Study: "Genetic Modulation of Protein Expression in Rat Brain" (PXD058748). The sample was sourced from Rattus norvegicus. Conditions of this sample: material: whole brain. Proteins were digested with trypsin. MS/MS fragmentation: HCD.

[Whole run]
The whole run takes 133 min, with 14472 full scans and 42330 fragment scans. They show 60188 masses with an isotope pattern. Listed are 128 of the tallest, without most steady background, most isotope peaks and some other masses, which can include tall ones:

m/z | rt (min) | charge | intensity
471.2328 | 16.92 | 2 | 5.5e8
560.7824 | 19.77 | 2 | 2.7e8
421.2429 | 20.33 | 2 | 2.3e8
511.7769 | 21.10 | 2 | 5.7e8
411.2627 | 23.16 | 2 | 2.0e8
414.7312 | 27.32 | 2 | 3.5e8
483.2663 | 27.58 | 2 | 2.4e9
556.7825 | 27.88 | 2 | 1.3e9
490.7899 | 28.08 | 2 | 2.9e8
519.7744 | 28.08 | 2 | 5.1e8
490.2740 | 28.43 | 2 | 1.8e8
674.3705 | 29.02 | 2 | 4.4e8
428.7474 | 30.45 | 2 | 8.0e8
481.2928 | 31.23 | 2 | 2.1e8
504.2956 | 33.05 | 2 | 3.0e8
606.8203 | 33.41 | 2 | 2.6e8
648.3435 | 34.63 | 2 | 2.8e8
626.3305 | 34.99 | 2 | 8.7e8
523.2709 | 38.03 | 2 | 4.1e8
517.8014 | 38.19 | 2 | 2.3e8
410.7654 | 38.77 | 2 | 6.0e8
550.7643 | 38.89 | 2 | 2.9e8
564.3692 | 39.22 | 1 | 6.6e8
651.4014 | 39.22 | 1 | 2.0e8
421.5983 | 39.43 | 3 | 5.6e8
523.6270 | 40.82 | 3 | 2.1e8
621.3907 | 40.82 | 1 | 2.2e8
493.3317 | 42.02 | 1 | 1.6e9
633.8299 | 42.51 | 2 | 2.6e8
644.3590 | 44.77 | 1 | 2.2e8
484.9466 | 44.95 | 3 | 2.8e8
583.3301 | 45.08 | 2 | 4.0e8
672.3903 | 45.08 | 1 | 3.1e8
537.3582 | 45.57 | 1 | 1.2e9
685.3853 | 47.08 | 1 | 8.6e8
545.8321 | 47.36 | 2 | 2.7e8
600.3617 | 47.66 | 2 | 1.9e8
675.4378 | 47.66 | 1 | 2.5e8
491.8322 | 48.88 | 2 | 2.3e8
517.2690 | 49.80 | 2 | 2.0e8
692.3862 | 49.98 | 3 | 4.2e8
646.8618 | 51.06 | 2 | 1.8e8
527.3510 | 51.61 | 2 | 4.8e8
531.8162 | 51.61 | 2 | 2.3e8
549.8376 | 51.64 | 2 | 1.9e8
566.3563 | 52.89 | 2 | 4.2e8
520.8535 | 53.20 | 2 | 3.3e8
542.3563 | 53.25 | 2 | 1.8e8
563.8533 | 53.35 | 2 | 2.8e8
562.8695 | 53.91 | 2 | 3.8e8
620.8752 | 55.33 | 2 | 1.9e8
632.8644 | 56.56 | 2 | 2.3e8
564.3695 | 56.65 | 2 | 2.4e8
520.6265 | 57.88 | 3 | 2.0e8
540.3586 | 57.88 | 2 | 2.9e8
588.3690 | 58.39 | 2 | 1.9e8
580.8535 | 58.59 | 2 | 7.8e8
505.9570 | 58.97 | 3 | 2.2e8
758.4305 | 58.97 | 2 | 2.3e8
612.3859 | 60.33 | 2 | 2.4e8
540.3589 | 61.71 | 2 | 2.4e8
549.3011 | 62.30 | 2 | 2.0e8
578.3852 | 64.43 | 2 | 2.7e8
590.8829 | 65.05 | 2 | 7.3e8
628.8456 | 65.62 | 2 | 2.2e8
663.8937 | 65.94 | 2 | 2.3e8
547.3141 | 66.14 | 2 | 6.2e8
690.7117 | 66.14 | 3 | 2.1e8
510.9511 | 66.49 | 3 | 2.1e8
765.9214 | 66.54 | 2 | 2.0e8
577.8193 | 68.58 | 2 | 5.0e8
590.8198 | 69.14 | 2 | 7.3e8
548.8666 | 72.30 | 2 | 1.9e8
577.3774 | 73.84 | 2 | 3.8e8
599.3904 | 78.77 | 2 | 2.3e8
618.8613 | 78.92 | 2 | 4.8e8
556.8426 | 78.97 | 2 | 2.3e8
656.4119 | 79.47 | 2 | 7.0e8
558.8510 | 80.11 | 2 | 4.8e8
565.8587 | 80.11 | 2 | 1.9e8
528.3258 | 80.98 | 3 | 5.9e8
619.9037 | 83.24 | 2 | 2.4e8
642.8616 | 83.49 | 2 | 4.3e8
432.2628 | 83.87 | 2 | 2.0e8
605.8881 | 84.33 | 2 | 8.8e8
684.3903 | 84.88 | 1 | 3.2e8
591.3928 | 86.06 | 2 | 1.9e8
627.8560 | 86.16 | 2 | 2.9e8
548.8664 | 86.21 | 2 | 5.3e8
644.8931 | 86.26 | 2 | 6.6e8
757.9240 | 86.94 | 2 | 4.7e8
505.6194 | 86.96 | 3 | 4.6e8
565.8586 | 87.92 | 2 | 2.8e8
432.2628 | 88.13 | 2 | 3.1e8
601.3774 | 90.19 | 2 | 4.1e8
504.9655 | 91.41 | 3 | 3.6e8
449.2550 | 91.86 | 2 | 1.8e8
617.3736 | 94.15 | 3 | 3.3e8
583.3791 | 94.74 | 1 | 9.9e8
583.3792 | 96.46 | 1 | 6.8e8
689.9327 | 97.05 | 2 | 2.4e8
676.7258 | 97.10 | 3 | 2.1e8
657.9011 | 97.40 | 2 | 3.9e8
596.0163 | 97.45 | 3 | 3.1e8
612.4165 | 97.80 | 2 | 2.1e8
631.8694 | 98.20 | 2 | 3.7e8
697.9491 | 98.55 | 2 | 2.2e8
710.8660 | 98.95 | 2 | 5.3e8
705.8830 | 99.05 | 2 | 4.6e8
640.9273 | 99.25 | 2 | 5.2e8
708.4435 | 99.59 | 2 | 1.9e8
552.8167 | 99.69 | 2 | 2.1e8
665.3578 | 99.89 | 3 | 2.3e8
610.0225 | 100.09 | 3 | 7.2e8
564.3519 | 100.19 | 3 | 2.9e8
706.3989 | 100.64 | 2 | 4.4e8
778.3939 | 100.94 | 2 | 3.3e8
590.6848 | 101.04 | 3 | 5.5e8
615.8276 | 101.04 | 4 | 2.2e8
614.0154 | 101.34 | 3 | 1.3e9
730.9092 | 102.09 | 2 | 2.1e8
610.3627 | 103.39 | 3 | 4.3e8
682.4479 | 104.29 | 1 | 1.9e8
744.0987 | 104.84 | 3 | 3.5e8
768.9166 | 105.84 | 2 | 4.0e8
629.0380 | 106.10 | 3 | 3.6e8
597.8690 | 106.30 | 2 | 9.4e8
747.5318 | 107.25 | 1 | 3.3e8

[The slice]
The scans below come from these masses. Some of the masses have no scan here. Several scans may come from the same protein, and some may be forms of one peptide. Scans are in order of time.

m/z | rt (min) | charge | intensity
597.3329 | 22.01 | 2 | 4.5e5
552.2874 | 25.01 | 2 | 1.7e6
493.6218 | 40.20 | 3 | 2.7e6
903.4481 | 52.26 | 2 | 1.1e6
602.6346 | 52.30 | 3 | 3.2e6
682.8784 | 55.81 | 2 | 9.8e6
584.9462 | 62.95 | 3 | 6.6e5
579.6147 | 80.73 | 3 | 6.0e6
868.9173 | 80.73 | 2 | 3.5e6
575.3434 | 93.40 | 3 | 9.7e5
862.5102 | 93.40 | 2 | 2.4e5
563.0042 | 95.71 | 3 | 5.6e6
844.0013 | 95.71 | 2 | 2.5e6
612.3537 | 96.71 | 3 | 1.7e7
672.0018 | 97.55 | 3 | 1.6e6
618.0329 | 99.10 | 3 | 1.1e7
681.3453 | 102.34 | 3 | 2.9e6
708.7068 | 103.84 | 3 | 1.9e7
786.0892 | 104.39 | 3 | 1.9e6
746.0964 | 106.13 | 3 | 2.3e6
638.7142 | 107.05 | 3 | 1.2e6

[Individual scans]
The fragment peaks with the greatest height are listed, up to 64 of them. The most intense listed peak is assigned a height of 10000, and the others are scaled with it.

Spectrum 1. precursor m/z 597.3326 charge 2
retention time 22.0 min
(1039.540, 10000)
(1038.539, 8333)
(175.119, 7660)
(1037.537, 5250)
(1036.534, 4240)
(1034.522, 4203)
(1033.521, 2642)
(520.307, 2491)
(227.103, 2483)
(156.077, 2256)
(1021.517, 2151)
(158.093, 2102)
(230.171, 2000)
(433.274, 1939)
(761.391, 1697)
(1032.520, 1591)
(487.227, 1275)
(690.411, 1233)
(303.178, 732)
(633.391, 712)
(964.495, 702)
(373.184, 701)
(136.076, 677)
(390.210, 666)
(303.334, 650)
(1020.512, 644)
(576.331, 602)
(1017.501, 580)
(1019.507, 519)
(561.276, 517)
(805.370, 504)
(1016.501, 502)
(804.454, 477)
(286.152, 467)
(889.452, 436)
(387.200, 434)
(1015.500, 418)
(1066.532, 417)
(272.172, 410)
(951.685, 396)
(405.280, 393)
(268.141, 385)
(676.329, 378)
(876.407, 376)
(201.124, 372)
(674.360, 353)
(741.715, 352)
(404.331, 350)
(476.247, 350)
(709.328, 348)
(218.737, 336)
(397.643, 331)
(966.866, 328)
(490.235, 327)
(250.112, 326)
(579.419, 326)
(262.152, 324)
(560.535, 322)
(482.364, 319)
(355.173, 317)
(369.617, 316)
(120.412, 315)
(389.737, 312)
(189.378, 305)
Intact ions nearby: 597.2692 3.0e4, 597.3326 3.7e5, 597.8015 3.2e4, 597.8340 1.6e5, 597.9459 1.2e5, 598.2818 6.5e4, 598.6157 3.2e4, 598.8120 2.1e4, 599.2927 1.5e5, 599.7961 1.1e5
Fragment matches: 175.12 is y1 +R, 303.18 is y2 +Q, 390.21 is y3 +S, 561.28 is y5 +GN, 674.36 is y6 +L, 761.39 is y7 +S, 433.27 is b1 +(tmtpro)-Q, 520.31 is b2 +S, 633.39 is b3 +L, 690.41 is b4 +G, 804.45 is b5 +N, 158.09 is y1-17, 286.15 is y2-17, 373.18 is y3-17, 487.23 is y4-17, 405.28 is a1
Proposed sequence: (tmtpro)-QSLGNSQR - very likely, 95%

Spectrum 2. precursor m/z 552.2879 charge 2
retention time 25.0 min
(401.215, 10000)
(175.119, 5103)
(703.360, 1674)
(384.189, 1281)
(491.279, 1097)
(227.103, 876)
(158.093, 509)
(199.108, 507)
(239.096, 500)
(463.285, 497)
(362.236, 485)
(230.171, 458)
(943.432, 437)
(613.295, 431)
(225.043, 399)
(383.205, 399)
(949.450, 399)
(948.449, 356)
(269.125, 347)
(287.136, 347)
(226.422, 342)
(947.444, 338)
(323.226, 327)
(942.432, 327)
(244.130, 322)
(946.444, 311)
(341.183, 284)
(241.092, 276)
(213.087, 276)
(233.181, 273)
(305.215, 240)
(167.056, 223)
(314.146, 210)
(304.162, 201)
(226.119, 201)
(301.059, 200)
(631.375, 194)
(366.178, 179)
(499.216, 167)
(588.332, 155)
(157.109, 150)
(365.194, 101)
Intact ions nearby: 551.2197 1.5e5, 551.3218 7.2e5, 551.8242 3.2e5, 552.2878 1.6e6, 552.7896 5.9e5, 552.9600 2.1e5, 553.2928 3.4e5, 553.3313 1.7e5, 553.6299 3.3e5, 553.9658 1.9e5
Fragment matches: 175.12 is y1 +R, 304.16 is y2 +E, 401.22 is y3 +P, 613.30 is y5 +PD, 362.24 is b1 +(tmtpro)-G, 491.28 is b2 +E, 588.33 is b3 +P, 703.36 is b4 +D, 157.11 is y1-18, 158.09 is y1-17, 287.14 is y2-17, 383.21 is y3-18, 384.19 is y3-17, 499.22 is y4-17, 463.29 is a2, 199.11 is internal-EP-28, 213.09 is internal-PD, 227.10 is internal-EP, 305.22 is intact tag
Proposed sequence: (tmtpro)-GEPDPER - near certain, 98%

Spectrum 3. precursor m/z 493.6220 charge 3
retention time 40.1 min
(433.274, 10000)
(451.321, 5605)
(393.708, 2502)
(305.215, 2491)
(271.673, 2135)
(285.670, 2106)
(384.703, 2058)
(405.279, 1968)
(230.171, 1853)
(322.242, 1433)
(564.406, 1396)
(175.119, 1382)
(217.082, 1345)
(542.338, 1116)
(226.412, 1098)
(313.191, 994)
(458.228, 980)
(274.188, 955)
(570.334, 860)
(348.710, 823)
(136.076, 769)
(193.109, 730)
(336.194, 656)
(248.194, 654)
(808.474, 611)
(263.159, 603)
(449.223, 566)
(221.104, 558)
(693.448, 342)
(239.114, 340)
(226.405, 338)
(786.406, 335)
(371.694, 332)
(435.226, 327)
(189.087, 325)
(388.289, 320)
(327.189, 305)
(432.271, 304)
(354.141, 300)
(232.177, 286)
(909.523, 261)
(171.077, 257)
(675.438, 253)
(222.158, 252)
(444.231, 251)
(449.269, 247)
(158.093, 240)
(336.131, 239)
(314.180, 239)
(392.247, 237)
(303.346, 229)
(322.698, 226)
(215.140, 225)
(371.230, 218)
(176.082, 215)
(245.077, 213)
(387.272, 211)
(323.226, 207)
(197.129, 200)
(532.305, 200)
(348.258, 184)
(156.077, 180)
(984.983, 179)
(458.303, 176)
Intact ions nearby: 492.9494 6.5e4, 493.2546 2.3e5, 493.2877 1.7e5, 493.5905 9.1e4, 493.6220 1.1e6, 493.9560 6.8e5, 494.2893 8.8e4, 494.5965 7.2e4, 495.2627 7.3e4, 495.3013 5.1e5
Fragment matches: 451.32 is y1 +K(tmtpro), 564.41 is y2 +I, 693.45 is y3 +E, 808.47 is y4 +D, 909.52 is y5 +T, 433.27 is b1 +(tmtpro)-Q, 570.33 is b2 +H, 285.67 is b2^2+, 336.19 is b3^2+ +T, 786.41 is b4 +D, 393.71 is b4^2+, 458.23 is b5^2+ +E, 675.44 is y3-18, 327.19 is b3-18^2+, 384.70 is b4-18^2+, 449.22 is b5-18^2+, 405.28 is a1, 542.34 is a2, 189.09 is internal-TD-28, 217.08 is internal-TD, 221.10 is internal-HT-18, 239.11 is internal-HT, 245.08 is internal-DE, 336.13 is internal-HTD-18, 354.14 is internal-HTD, 305.22 is intact tag
Proposed sequence: (tmtpro)-QHTDEIK(tmtpro) - near certain, 99%

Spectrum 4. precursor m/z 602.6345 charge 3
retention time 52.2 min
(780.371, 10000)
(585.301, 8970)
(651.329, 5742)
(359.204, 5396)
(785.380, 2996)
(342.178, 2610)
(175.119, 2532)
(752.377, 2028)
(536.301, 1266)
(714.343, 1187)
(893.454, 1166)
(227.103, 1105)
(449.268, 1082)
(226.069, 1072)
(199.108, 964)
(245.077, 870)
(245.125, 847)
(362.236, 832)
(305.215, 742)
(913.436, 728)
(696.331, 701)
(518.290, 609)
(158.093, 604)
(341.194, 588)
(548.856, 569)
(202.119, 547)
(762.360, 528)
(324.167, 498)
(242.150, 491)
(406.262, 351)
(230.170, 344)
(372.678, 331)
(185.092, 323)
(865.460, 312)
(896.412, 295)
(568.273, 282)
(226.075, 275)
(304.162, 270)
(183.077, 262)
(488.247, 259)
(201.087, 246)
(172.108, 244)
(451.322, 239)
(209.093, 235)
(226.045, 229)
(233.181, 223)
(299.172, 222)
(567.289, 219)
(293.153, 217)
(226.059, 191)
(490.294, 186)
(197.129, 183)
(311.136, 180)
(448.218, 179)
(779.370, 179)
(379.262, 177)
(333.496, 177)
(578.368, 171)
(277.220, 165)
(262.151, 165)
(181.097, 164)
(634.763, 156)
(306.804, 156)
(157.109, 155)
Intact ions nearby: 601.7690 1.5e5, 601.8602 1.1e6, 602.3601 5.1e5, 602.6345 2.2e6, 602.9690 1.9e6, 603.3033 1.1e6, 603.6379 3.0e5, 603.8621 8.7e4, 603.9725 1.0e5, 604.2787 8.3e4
Fragment matches: 175.12 is y1 +R, 262.15 is y2 +S, 359.20 is y3 +P, 488.25 is y4 +E, 585.30 is y5 +P, 293.15 is y5^2+, 714.34 is y6 +E, 785.38 is y7 +A, 913.44 is y8 +Q, 362.24 is b1 +(tmtpro)-G, 449.27 is b2 +S, 536.30 is b3 +S, 651.33 is b4 +D, 780.37 is b5 +E, 893.45 is b6 +L, 157.11 is y1-18, 158.09 is y1-17, 245.13 is y2-17, 341.19 is y3-18, 342.18 is y3-17, 567.29 is y5-18, 568.27 is y5-17, 696.33 is y6-18, 896.41 is y8-17, 448.22 is y8-18^2+, 518.29 is b3-18, 762.36 is b5-18, 752.38 is a5, 865.46 is a6, 183.08 is internal-AE-18, 185.09 is internal-PS, 199.11 is internal-EP-28, 201.09 is internal-AE, 209.09 is internal-EP-18, 227.10 is internal-EP, 242.15 is internal-LQ, 245.08 is internal-DE, 305.22 is intact tag
Proposed sequence: (tmtpro)-GSSDELQAEPEPSR - near certain, 99%

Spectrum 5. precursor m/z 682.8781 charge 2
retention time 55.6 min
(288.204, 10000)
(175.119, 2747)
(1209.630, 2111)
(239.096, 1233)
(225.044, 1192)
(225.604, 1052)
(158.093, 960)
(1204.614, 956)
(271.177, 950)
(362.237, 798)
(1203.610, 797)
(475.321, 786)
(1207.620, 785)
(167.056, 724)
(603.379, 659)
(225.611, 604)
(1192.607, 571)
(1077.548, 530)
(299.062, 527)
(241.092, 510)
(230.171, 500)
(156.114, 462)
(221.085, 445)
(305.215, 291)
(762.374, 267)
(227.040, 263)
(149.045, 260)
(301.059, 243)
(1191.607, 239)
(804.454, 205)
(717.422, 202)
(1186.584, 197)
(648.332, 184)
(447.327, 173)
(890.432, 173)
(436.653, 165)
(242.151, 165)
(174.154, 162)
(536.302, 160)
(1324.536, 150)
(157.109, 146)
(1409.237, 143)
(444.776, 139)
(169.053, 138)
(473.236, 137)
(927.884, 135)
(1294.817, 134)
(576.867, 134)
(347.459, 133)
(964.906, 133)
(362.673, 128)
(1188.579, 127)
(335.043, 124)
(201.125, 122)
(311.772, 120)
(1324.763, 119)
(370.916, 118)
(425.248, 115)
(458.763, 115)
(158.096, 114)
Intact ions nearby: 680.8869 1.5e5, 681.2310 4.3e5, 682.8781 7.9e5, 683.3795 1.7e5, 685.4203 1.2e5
Fragment matches: 175.12 is y1 +R, 288.20 is y2 +L, 648.33 is y6, 762.37 is y7 +N, 890.43 is y8 +Q, 362.24 is b1 +(tmtpro)-G, 475.32 is b2 +L, 603.38 is b3 +Q, 717.42 is b4 +N, 804.45 is b5 +S, 1077.55 is b8 +ASD, 157.11 is y1-18, 158.09 is y1-17, 271.18 is y2-17, 473.24 is y4-17, 447.33 is a2, 242.15 is internal-LQ, 305.22 is intact tag
Proposed sequence: (tmtpro)-GLQNSASDLR - near certain, 99%

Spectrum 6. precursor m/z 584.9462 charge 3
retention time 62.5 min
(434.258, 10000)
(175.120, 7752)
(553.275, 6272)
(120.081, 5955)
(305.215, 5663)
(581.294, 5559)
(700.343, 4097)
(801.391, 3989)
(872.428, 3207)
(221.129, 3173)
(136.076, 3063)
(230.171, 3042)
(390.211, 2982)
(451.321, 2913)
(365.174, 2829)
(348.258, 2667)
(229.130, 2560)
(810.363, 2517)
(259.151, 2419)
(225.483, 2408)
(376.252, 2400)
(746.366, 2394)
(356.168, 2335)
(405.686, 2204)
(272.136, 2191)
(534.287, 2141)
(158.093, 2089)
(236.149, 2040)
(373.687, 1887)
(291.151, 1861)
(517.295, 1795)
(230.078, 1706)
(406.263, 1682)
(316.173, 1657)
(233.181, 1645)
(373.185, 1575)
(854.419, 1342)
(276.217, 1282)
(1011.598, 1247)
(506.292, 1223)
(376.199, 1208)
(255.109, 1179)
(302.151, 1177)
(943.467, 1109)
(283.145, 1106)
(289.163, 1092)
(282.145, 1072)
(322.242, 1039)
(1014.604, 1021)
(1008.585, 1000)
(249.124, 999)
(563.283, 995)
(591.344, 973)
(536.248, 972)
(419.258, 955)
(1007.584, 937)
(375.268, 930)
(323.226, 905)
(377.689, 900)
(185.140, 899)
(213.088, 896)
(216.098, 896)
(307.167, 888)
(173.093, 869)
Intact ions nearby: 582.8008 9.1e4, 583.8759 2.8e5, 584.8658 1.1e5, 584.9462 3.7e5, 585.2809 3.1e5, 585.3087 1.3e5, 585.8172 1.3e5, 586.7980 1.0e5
Fragment matches: 175.12 is y1 +R, 289.16 is y2 +N, 390.21 is y3 +T, 553.28 is y4 +Y, 700.34 is y5 +F, 801.39 is y6 +T, 872.43 is y7 +A, 943.47 is y8 +A, 434.26 is b1 +(tmtpro)-E, 581.29 is b2 +M(ox), 810.36 is b4 +ND, 158.09 is y1-17, 272.14 is y2-17, 373.19 is y3-17, 536.25 is y4-17, 854.42 is y7-18, 517.30 is b2-64, 563.28 is b2-18, 746.37 is b4-64, 406.26 is a1, 173.09 is internal-AT, 216.10 is internal-TN, 221.13 is internal-TF-28, 230.08 is internal-ND, 249.12 is internal-TF, 120.08 is Imm-F, 136.08 is Imm-Y, 305.22 is intact tag
Proposed sequence: (tmtpro)-EM(ox)NDAATFYTNR - near certain, 99%

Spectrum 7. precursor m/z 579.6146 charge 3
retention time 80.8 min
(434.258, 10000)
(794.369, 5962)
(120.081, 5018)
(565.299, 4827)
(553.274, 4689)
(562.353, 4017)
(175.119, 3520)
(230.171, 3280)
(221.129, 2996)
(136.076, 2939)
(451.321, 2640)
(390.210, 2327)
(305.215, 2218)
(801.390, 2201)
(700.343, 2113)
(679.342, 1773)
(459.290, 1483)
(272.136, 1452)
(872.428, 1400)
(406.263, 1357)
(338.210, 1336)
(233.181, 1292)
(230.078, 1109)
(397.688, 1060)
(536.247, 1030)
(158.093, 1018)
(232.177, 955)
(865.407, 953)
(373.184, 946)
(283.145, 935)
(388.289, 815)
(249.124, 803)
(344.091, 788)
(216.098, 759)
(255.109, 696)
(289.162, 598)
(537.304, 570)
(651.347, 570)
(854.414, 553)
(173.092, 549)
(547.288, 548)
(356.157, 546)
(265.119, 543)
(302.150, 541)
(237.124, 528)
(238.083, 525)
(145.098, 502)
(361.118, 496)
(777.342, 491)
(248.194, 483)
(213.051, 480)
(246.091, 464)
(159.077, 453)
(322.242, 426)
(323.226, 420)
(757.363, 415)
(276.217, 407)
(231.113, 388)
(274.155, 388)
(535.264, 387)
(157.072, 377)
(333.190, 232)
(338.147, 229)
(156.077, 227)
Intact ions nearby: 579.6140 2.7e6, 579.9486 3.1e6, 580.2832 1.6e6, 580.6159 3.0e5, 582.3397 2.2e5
Against scan 6, the neutral mass is about 15.99 Da lighter. The peaks in common include scan 6's b1, y1, y2, y3, y4, y5, y6 and y7. Shifted by that mass: scan 6's b2 to 565.30, b4 to 794.37.
Fragment matches: 175.12 is y1 +R, 289.16 is y2 +N, 390.21 is y3 +T, 553.27 is y4 +Y, 700.34 is y5 +F, 801.39 is y6 +T, 872.43 is y7 +A, 434.26 is b1 +(tmtpro)-E, 565.30 is b2 +M, 679.34 is b3 +N, 794.37 is b4 +D, 865.41 is b5 +A, 158.09 is y1-17, 272.14 is y2-17, 373.18 is y3-17, 535.26 is y4-18, 536.25 is y4-17, 854.41 is y7-18, 547.29 is b2-18, 777.34 is b4-17, 406.26 is a1, 537.30 is a2, 651.35 is a3, 145.10 is internal-AT-28, 173.09 is internal-AT, 216.10 is internal-TN, 221.13 is internal-TF-28, 230.08 is internal-ND, 231.11 is internal-TF-18, 237.12 is internal-YT-28, 246.09 is internal-MN, 249.12 is internal-TF, 265.12 is internal-YT, 361.12 is internal-MND, 120.08 is Imm-F, 136.08 is Imm-Y, 305.22 is intact tag
Proposed sequence: (tmtpro)-EMNDAATFYTNR - near certain, 99%

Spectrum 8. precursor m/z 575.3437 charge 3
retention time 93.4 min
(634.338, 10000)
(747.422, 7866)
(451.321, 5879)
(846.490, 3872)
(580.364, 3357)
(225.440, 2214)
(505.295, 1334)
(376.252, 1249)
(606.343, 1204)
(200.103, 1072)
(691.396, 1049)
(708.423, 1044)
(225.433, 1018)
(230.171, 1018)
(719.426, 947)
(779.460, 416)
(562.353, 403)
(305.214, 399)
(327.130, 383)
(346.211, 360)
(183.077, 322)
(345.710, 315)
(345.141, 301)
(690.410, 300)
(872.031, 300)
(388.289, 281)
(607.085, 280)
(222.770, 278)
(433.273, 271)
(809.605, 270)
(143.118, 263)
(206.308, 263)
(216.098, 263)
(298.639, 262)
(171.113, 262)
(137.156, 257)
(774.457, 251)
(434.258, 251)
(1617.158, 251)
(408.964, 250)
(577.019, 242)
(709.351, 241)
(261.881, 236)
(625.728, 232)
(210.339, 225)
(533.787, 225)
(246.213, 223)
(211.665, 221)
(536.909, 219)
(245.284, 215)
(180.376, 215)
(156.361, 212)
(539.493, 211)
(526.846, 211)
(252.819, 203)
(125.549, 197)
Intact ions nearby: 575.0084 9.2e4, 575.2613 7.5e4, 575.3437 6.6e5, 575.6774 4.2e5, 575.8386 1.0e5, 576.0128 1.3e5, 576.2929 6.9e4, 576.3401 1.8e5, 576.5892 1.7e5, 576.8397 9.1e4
Fragment matches: 451.32 is y1 +K(tmtpro), 580.36 is y2 +E, 708.42 is y3 +Q, 779.46 is y4 +A, 376.25 is b1 +(tmtpro)-A, 505.30 is b2 +E, 634.34 is b3 +E, 747.42 is b4 +I, 846.49 is b5 +V, 562.35 is y2-18, 690.41 is y3-18, 691.40 is y3-17, 345.71 is y3-18^2+, 606.34 is a3, 719.43 is a4, 143.12 is internal-VA-28, 171.11 is internal-VA, 200.10 is internal-AQ, 305.21 is intact tag
Proposed sequence: (tmtpro)-AEEIVVAQEK(tmtpro) - near certain, 99%

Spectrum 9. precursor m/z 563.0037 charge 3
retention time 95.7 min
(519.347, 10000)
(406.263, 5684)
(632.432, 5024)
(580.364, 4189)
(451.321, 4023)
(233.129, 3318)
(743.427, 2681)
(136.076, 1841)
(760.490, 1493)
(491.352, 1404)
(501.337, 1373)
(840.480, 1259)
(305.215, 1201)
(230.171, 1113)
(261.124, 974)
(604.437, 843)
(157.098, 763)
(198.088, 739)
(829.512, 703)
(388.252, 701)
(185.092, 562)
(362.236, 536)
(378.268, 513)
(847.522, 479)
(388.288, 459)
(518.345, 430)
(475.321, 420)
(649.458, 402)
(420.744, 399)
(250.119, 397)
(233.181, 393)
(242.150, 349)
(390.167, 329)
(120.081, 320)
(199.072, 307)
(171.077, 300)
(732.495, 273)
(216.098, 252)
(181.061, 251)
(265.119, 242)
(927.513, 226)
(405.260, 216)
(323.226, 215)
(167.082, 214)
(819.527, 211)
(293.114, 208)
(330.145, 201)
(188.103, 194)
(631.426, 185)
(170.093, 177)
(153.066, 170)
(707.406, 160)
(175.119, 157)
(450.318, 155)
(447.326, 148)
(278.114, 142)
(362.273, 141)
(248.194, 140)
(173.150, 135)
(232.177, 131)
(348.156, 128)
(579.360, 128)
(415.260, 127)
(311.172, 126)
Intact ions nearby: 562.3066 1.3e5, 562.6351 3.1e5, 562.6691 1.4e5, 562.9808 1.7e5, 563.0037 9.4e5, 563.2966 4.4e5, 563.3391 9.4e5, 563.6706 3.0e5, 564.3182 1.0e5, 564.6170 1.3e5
Fragment matches: 451.32 is y1 +K(tmtpro), 580.36 is y2 +E, 743.43 is y3 +Y, 840.48 is y4 +P, 420.74 is y4^2+, 927.51 is y5 +S, 406.26 is b1 +(tmtpro)-T, 519.35 is b2 +I, 632.43 is b3 +I, 760.49 is b4 +Q, 847.52 is b5 +S, 501.34 is b2-18, 829.51 is b5-18, 378.27 is a1, 491.35 is a2, 604.44 is a3, 732.50 is a4, 819.53 is a5, 157.10 is internal-SP-28, 167.08 is internal-SP-18, 185.09 is internal-SP, 188.10 is internal-QS-28, 198.09 is internal-QS-18, 216.10 is internal-QS, 233.13 is internal-PY-28, 242.15 is internal-IQ, 261.12 is internal-PY, 265.12 is internal-YE-28, 293.11 is internal-YE, 330.15 is internal-SPY-18, 348.16 is internal-SPY, 390.17 is internal-PYE, 136.08 is Imm-Y, 305.22 is intact tag
Proposed sequence: (tmtpro)-TIIQSPYEK(tmtpro) - near certain, 99%

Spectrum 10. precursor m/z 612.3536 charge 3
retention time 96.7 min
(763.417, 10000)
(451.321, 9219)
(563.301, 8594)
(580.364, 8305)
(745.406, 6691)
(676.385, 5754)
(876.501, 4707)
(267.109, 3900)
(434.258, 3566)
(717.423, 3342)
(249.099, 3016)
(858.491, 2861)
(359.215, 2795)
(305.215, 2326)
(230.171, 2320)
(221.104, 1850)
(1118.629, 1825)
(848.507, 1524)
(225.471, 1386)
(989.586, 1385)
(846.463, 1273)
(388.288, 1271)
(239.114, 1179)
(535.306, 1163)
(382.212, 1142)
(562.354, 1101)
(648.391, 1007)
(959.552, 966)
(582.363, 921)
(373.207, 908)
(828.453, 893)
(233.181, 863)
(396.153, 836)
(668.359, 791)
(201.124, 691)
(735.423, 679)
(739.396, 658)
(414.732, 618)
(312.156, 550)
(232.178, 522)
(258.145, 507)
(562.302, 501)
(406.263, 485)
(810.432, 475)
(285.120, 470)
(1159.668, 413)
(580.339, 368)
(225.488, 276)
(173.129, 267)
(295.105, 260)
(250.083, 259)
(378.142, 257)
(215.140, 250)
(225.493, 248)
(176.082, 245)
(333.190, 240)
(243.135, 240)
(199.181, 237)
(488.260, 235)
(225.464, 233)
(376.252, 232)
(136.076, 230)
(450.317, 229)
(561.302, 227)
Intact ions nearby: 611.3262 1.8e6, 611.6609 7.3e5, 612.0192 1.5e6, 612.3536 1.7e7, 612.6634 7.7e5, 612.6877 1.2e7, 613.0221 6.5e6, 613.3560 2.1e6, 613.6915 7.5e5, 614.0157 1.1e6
Fragment matches: 451.32 is y1 +K(tmtpro), 580.36 is y2 +E, 717.42 is y3 +H, 359.22 is y3^2+, 846.46 is y4 +E, 959.55 is y5 +L, 1159.67 is y7 +SL, 580.34 is y7^2+, 434.26 is b1 +(tmtpro)-E, 563.30 is b2 +E, 676.39 is b3 +I, 763.42 is b4 +S, 876.50 is b5 +L, 989.59 is b6 +L, 1118.63 is b7 +E, 562.35 is y2-18, 828.45 is y4-18, 414.73 is y4-18^2+, 745.41 is b4-18, 858.49 is b5-18, 406.26 is a1, 535.31 is a2, 648.39 is a3, 735.42 is a4, 848.51 is a5, 173.13 is internal-IS-28, 201.12 is internal-IS, 215.14 is internal-EI-28, 239.11 is internal-EH-28, 243.14 is internal-EI, 249.10 is internal-EH-18, 267.11 is internal-EH, 378.14 is internal-EHE-18, 396.15 is internal-EHE, 305.22 is intact tag
Proposed sequence: (tmtpro)-EEISLLEHEK(tmtpro) - near certain, 99%

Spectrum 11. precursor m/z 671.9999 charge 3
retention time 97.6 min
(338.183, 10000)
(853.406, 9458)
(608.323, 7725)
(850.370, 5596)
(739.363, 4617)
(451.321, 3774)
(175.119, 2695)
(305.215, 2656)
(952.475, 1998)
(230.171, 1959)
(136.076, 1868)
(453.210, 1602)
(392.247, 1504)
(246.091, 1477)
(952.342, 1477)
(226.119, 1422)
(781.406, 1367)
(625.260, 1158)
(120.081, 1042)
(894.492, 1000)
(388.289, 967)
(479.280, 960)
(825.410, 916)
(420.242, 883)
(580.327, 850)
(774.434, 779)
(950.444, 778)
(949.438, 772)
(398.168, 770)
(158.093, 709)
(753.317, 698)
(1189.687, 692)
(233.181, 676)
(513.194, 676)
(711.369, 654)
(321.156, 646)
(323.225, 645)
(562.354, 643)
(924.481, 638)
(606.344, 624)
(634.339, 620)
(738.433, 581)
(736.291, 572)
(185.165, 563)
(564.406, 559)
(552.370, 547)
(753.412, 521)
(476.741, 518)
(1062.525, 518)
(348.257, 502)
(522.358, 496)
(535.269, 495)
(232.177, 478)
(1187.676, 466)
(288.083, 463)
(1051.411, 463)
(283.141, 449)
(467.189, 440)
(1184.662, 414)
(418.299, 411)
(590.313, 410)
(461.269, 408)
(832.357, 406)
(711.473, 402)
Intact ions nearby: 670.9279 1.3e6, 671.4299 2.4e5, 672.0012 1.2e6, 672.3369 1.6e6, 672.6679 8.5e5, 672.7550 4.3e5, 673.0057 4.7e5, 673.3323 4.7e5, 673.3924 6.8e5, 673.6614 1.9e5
Fragment matches: 175.12 is y1 +R, 338.18 is y2 +Y, 453.21 is y3 +D, 625.26 is y5 +GD, 753.32 is y6 +Q, 850.37 is y7 +P, 949.44 is y8 +V, 1062.53 is y9 +L, 392.25 is b1 +(tmtpro)-S, 479.28 is b2 +S, 608.32 is b3 +E, 739.36 is b4 +M, 853.41 is b5 +N, 952.48 is b6 +V, 158.09 is y1-17, 321.16 is y2-17, 736.29 is y6-17, 832.36 is y7-18, 461.27 is b2-18, 590.31 is b3-18, 580.33 is a3, 711.37 is a4, 825.41 is a5, 924.48 is a6, 226.12 is internal-PQ, 246.09 is internal-MN, 283.14 is internal-PQG, 288.08 is internal-GDD, 398.17 is internal-PQGD, 513.19 is internal-PQGDD, 136.08 is Imm-Y, 305.22 is intact tag, 950.44 is y8 M+1
Proposed sequence: (tmtpro)-SSEMNVLVPQGDDYR - near certain, 99%

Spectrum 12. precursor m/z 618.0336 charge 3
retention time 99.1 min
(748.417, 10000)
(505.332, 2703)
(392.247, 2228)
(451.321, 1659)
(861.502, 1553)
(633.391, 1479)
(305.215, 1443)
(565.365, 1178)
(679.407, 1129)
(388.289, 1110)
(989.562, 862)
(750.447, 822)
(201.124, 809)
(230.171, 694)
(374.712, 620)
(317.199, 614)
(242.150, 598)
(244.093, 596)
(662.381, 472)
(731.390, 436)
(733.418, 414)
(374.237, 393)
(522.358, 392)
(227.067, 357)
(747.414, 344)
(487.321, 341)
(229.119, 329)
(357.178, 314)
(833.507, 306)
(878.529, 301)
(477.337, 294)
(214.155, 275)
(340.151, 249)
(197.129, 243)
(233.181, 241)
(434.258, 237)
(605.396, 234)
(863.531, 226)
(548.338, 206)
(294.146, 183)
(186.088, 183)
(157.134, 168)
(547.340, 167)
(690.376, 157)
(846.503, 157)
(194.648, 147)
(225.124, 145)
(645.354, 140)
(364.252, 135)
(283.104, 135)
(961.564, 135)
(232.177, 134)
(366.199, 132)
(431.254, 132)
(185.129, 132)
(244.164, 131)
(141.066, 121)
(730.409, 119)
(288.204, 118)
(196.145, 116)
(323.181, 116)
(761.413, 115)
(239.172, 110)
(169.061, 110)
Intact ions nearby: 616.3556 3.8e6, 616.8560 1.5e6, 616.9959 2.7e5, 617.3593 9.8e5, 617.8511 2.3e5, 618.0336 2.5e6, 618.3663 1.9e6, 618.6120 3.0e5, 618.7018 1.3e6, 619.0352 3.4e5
Fragment matches: 451.32 is y1 +K(tmtpro), 565.37 is y2 +N, 679.41 is y3 +N, 750.45 is y4 +A, 863.53 is y5 +L, 392.25 is b1 +(tmtpro)-S, 505.33 is b2 +L, 633.39 is b3 +Q, 748.42 is b4 +D, 861.50 is b5 +L, 989.56 is b6 +Q, 548.34 is y2-17, 662.38 is y3-17, 733.42 is y4-17, 846.50 is y5-17, 487.32 is b2-18, 730.41 is b4-18, 731.39 is b4-17, 364.25 is a1, 477.34 is a2, 605.40 is a3, 833.51 is a5, 961.56 is a6, 157.13 is internal-LA-28, 185.13 is internal-LA, 186.09 is internal-AN, 201.12 is internal-DL-28, 214.16 is internal-LQ-28, 229.12 is internal-DL, 242.15 is internal-LQ, 244.09 is internal-QD, 357.18 is internal-LQD, 305.22 is intact tag
Proposed sequence: (tmtpro)-SLQDLQLANNK(tmtpro) - near certain, 99%

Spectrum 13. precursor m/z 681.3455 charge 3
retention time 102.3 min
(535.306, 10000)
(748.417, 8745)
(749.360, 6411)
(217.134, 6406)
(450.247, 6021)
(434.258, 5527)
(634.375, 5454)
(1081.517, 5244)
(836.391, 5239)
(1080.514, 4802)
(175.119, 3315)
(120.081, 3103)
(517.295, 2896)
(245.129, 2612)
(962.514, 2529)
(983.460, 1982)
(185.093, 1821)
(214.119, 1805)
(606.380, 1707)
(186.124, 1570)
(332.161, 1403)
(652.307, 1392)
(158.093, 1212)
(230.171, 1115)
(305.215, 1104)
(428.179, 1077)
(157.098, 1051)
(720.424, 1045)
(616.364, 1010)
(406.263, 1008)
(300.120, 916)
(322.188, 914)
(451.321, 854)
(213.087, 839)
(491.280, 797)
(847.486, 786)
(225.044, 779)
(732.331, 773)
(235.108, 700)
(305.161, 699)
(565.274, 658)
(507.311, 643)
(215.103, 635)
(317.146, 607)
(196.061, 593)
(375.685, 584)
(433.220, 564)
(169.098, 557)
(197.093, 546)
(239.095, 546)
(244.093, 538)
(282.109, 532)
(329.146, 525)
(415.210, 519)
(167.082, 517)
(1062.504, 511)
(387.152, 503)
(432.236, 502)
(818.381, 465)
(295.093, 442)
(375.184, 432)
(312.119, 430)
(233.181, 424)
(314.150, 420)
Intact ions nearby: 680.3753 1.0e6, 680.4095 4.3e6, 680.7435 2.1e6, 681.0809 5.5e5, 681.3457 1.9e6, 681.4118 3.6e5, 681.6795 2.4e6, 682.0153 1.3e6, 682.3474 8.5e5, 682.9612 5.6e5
Fragment matches: 175.12 is y1 +R, 322.19 is y2 +F, 450.25 is y3 +Q, 565.27 is y4 +D, 652.31 is y5 +S, 749.36 is y6 +P, 375.18 is y6^2+, 836.39 is y7 +S, 983.46 is y8 +F, 1080.51 is y9 +P, 434.26 is b1 +(tmtpro)-E, 535.31 is b2 +T, 634.38 is b3 +V, 748.42 is b4 +N, 847.49 is b5 +V, 962.51 is b6 +D, 158.09 is y1-17, 305.16 is y2-17, 432.24 is y3-18, 433.22 is y3-17, 732.33 is y6-17, 818.38 is y7-18, 1062.50 is y9-18, 517.30 is b2-18, 616.36 is b3-18, 406.26 is a1, 507.31 is a2, 606.38 is a3, 720.42 is a4, 157.10 is internal-SP-28, 167.08 is internal-SP-18, 185.09 is internal-SP, 186.12 is internal-VN-28, 213.09 is internal-DP, 214.12 is internal-VN, 215.10 is internal-VD, 217.13 is internal-PF-28, 235.11 is internal-FS, 244.09 is internal-DQ, 245.13 is internal-PF, 282.11 is internal-PSD-18, 300.12 is internal-PSD, 314.15 is internal-PFS-18, 329.15 is internal-NVD, 332.16 is internal-PFS, 387.15 is internal-SPSD, 428.18 is internal-PSDQ, 120.08 is Imm-F, 305.22 is intact tag, 1081.52 is y9 M+1
Proposed sequence: (tmtpro)-ETVNVDPFSPSDQFR - near certain, 99%

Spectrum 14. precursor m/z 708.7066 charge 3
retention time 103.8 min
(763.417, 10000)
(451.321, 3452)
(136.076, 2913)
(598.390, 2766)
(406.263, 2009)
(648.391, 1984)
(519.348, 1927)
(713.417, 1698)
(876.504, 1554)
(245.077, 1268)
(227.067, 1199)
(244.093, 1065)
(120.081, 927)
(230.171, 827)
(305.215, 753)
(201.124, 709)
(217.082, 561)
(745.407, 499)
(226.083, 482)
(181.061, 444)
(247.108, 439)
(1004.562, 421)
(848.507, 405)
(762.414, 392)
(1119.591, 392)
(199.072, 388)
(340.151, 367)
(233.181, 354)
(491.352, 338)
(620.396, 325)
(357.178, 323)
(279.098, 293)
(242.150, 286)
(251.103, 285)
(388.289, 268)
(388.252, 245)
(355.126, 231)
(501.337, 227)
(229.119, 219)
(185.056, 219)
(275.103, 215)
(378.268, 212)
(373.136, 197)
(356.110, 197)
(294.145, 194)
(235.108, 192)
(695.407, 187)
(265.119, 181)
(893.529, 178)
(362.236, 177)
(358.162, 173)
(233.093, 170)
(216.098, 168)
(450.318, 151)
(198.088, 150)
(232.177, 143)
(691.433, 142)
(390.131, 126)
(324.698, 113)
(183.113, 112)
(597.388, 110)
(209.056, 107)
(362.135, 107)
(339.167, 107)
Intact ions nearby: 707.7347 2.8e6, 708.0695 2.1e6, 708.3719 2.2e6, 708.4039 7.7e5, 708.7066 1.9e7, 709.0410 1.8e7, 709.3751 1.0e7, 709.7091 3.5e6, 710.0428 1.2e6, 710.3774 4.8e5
Fragment matches: 451.32 is y1 +K(tmtpro), 598.39 is y2 +F, 713.42 is y3 +D, 406.26 is b1 +(tmtpro)-T, 519.35 is b2 +L, 648.39 is b3 +E, 763.42 is b4 +D, 876.50 is b5 +L, 1004.56 is b6 +Q, 1119.59 is b7 +D, 695.41 is y3-18, 501.34 is b2-18, 745.41 is b4-18, 378.27 is a1, 491.35 is a2, 620.40 is a3, 848.51 is a5, 201.12 is internal-DL-28, 216.10 is internal-QD-28, 217.08 is internal-ED-28, 227.07 is internal-ED-18, 229.12 is internal-DL, 242.15 is internal-LQ, 244.09 is internal-QD, 245.08 is internal-ED, 251.10 is internal-YD-28, 279.10 is internal-YD, 340.15 is internal-LED-18, 355.13 is internal-QDE-18, 357.18 is internal-DLQ, 358.16 is internal-LED, 373.14 is internal-QDE, 120.08 is Imm-F, 136.08 is Imm-Y, 305.22 is intact tag
Proposed sequence: (tmtpro)-TLEDLQDEYDFK(tmtpro) - near certain, 99%

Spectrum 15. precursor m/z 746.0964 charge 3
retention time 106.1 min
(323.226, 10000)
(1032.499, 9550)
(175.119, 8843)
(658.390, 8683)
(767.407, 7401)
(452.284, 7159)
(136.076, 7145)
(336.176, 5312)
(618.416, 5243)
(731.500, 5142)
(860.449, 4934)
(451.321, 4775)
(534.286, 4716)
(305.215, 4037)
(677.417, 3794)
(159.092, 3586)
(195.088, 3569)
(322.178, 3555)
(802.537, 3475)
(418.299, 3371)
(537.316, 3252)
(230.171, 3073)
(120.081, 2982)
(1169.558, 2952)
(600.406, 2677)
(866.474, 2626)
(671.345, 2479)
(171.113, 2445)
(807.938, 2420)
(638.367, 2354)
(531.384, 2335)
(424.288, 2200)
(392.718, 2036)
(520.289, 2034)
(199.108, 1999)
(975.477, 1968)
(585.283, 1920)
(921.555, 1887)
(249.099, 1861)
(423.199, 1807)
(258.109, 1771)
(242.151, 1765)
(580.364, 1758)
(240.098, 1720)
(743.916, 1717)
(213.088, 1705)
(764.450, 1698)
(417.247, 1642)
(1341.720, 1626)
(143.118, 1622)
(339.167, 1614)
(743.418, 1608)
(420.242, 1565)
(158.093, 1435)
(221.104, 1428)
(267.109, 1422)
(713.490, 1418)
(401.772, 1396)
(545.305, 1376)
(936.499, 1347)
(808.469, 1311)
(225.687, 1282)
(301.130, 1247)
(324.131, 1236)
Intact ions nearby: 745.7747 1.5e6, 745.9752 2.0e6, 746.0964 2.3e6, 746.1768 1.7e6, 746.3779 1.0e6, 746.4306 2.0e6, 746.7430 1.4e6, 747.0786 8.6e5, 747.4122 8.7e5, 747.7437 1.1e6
Fragment matches: 451.32 is y1 +K(tmtpro), 580.36 is y2 +E, 677.42 is y3 +P, 764.45 is y4 +S, 936.50 is y6 +GD, 418.30 is b1 +(tmtpro)-I, 531.38 is b2 +L, 618.42 is b3 +S, 731.50 is b4 +L, 802.54 is b5 +A, 600.41 is b3-18, 713.49 is b4-18, 305.22 is intact tag
Proposed sequence: (tmtpro)-ILSLAQEQIGDSPEK(tmtpro) - near certain, 99%

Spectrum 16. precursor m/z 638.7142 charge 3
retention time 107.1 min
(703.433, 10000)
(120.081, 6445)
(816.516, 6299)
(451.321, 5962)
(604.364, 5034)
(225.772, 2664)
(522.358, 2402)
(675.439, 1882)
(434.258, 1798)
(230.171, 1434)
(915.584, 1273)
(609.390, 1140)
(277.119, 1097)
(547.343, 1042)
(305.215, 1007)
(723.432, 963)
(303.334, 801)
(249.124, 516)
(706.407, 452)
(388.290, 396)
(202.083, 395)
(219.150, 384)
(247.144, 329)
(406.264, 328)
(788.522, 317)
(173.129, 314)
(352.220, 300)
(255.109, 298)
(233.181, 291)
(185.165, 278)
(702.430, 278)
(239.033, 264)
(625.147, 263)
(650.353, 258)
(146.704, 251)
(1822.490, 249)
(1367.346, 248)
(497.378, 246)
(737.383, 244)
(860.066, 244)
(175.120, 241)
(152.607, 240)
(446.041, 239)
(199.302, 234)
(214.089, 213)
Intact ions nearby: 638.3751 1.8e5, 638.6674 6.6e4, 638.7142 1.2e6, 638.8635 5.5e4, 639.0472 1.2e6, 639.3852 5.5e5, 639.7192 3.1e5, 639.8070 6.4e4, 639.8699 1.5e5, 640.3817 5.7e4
Fragment matches: 451.32 is y1 +K(tmtpro), 522.36 is y2 +A, 609.39 is y3 +S, 723.43 is y4 +N, 434.26 is b1 +(tmtpro)-E, 547.34 is b2 +L, 604.36 is b3 +G, 703.43 is b4 +V, 816.52 is b5 +L, 915.58 is b6 +V, 706.41 is y4-17, 406.26 is a1, 675.44 is a4, 788.52 is a5, 202.08 is internal-NS, 219.15 is internal-VF-28, 247.14 is internal-VF, 249.12 is internal-FE-28, 277.12 is internal-FE, 120.08 is Imm-F, 305.22 is intact tag
Proposed sequence: (tmtpro)-ELGVLVFENSAK(tmtpro) - near certain, 99%

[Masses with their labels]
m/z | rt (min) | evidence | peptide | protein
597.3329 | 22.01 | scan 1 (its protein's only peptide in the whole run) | (tmtpro)-QSLGNSQR | Fam91a1 (rests on one peptide)
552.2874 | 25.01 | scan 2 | (tmtpro)-GEPDPER | Srcin1
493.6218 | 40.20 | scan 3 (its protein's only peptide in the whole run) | (tmtpro)-QHTDEIK(tmtpro) | Mmrn2 (rests on one peptide)
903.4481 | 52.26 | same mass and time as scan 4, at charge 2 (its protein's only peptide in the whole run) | (tmtpro)-GSSDELQAEPEPSR | Dlg1 (rests on one peptide)
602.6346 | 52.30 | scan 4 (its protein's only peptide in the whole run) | (tmtpro)-GSSDELQAEPEPSR | Dlg1 (rests on one peptide)
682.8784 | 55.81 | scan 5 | (tmtpro)-GLQNSASDLR | Srcin1
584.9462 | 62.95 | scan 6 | (tmtpro)-EM(ox)NDAATFYTNR | Cap2
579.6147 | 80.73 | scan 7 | (tmtpro)-EMNDAATFYTNR | Cap2
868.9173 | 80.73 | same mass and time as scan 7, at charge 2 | (tmtpro)-EMNDAATFYTNR | Cap2
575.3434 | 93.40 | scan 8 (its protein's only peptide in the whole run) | (tmtpro)-AEEIVVAQEK(tmtpro) | Trrap (rests on one peptide)
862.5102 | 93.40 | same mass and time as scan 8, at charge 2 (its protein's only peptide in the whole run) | (tmtpro)-AEEIVVAQEK(tmtpro) | Trrap (rests on one peptide)
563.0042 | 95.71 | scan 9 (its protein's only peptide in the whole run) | (tmtpro)-TIIQSPYEK(tmtpro) | Sntb1 (rests on one peptide)
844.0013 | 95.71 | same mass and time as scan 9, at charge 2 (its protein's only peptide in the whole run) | (tmtpro)-TIIQSPYEK(tmtpro) | Sntb1 (rests on one peptide)
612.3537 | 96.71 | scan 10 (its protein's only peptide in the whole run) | (tmtpro)-EEISLLEHEK(tmtpro) | Ccdc136 (rests on one peptide)
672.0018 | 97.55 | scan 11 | (tmtpro)-SSEMNVLVPQGDDYR | Cap2
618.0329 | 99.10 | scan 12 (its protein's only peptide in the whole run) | (tmtpro)-SLQDLQLANNK(tmtpro) | Lum (rests on one peptide)
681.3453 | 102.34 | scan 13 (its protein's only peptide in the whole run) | (tmtpro)-ETVNVDPFSPSDQFR | Sec16a (rests on one peptide)
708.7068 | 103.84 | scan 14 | (tmtpro)-TLEDLQDEYDFK(tmtpro) | Stat1
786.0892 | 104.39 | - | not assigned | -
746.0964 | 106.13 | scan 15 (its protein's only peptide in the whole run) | (tmtpro)-ILSLAQEQIGDSPEK(tmtpro) | C4 (rests on one peptide)
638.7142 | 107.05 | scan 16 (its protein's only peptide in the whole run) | (tmtpro)-ELGVLVFENSAK(tmtpro) | Gtf2h4 (rests on one peptide)

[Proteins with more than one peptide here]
- Scans 2 and 5: 2 peptides of SRC kinase signaling inhibitor 1 (Srcin1, Q9QXY2). These scans cover residues 39-45 and 690-699 of its 1197 residues.
- Scans 6, 7 and 11: 2 peptides of Adenylyl cyclase-associated protein 2 (Cap2, P52481). These scans cover residues 159-170 and 437-451 of its 477 residues.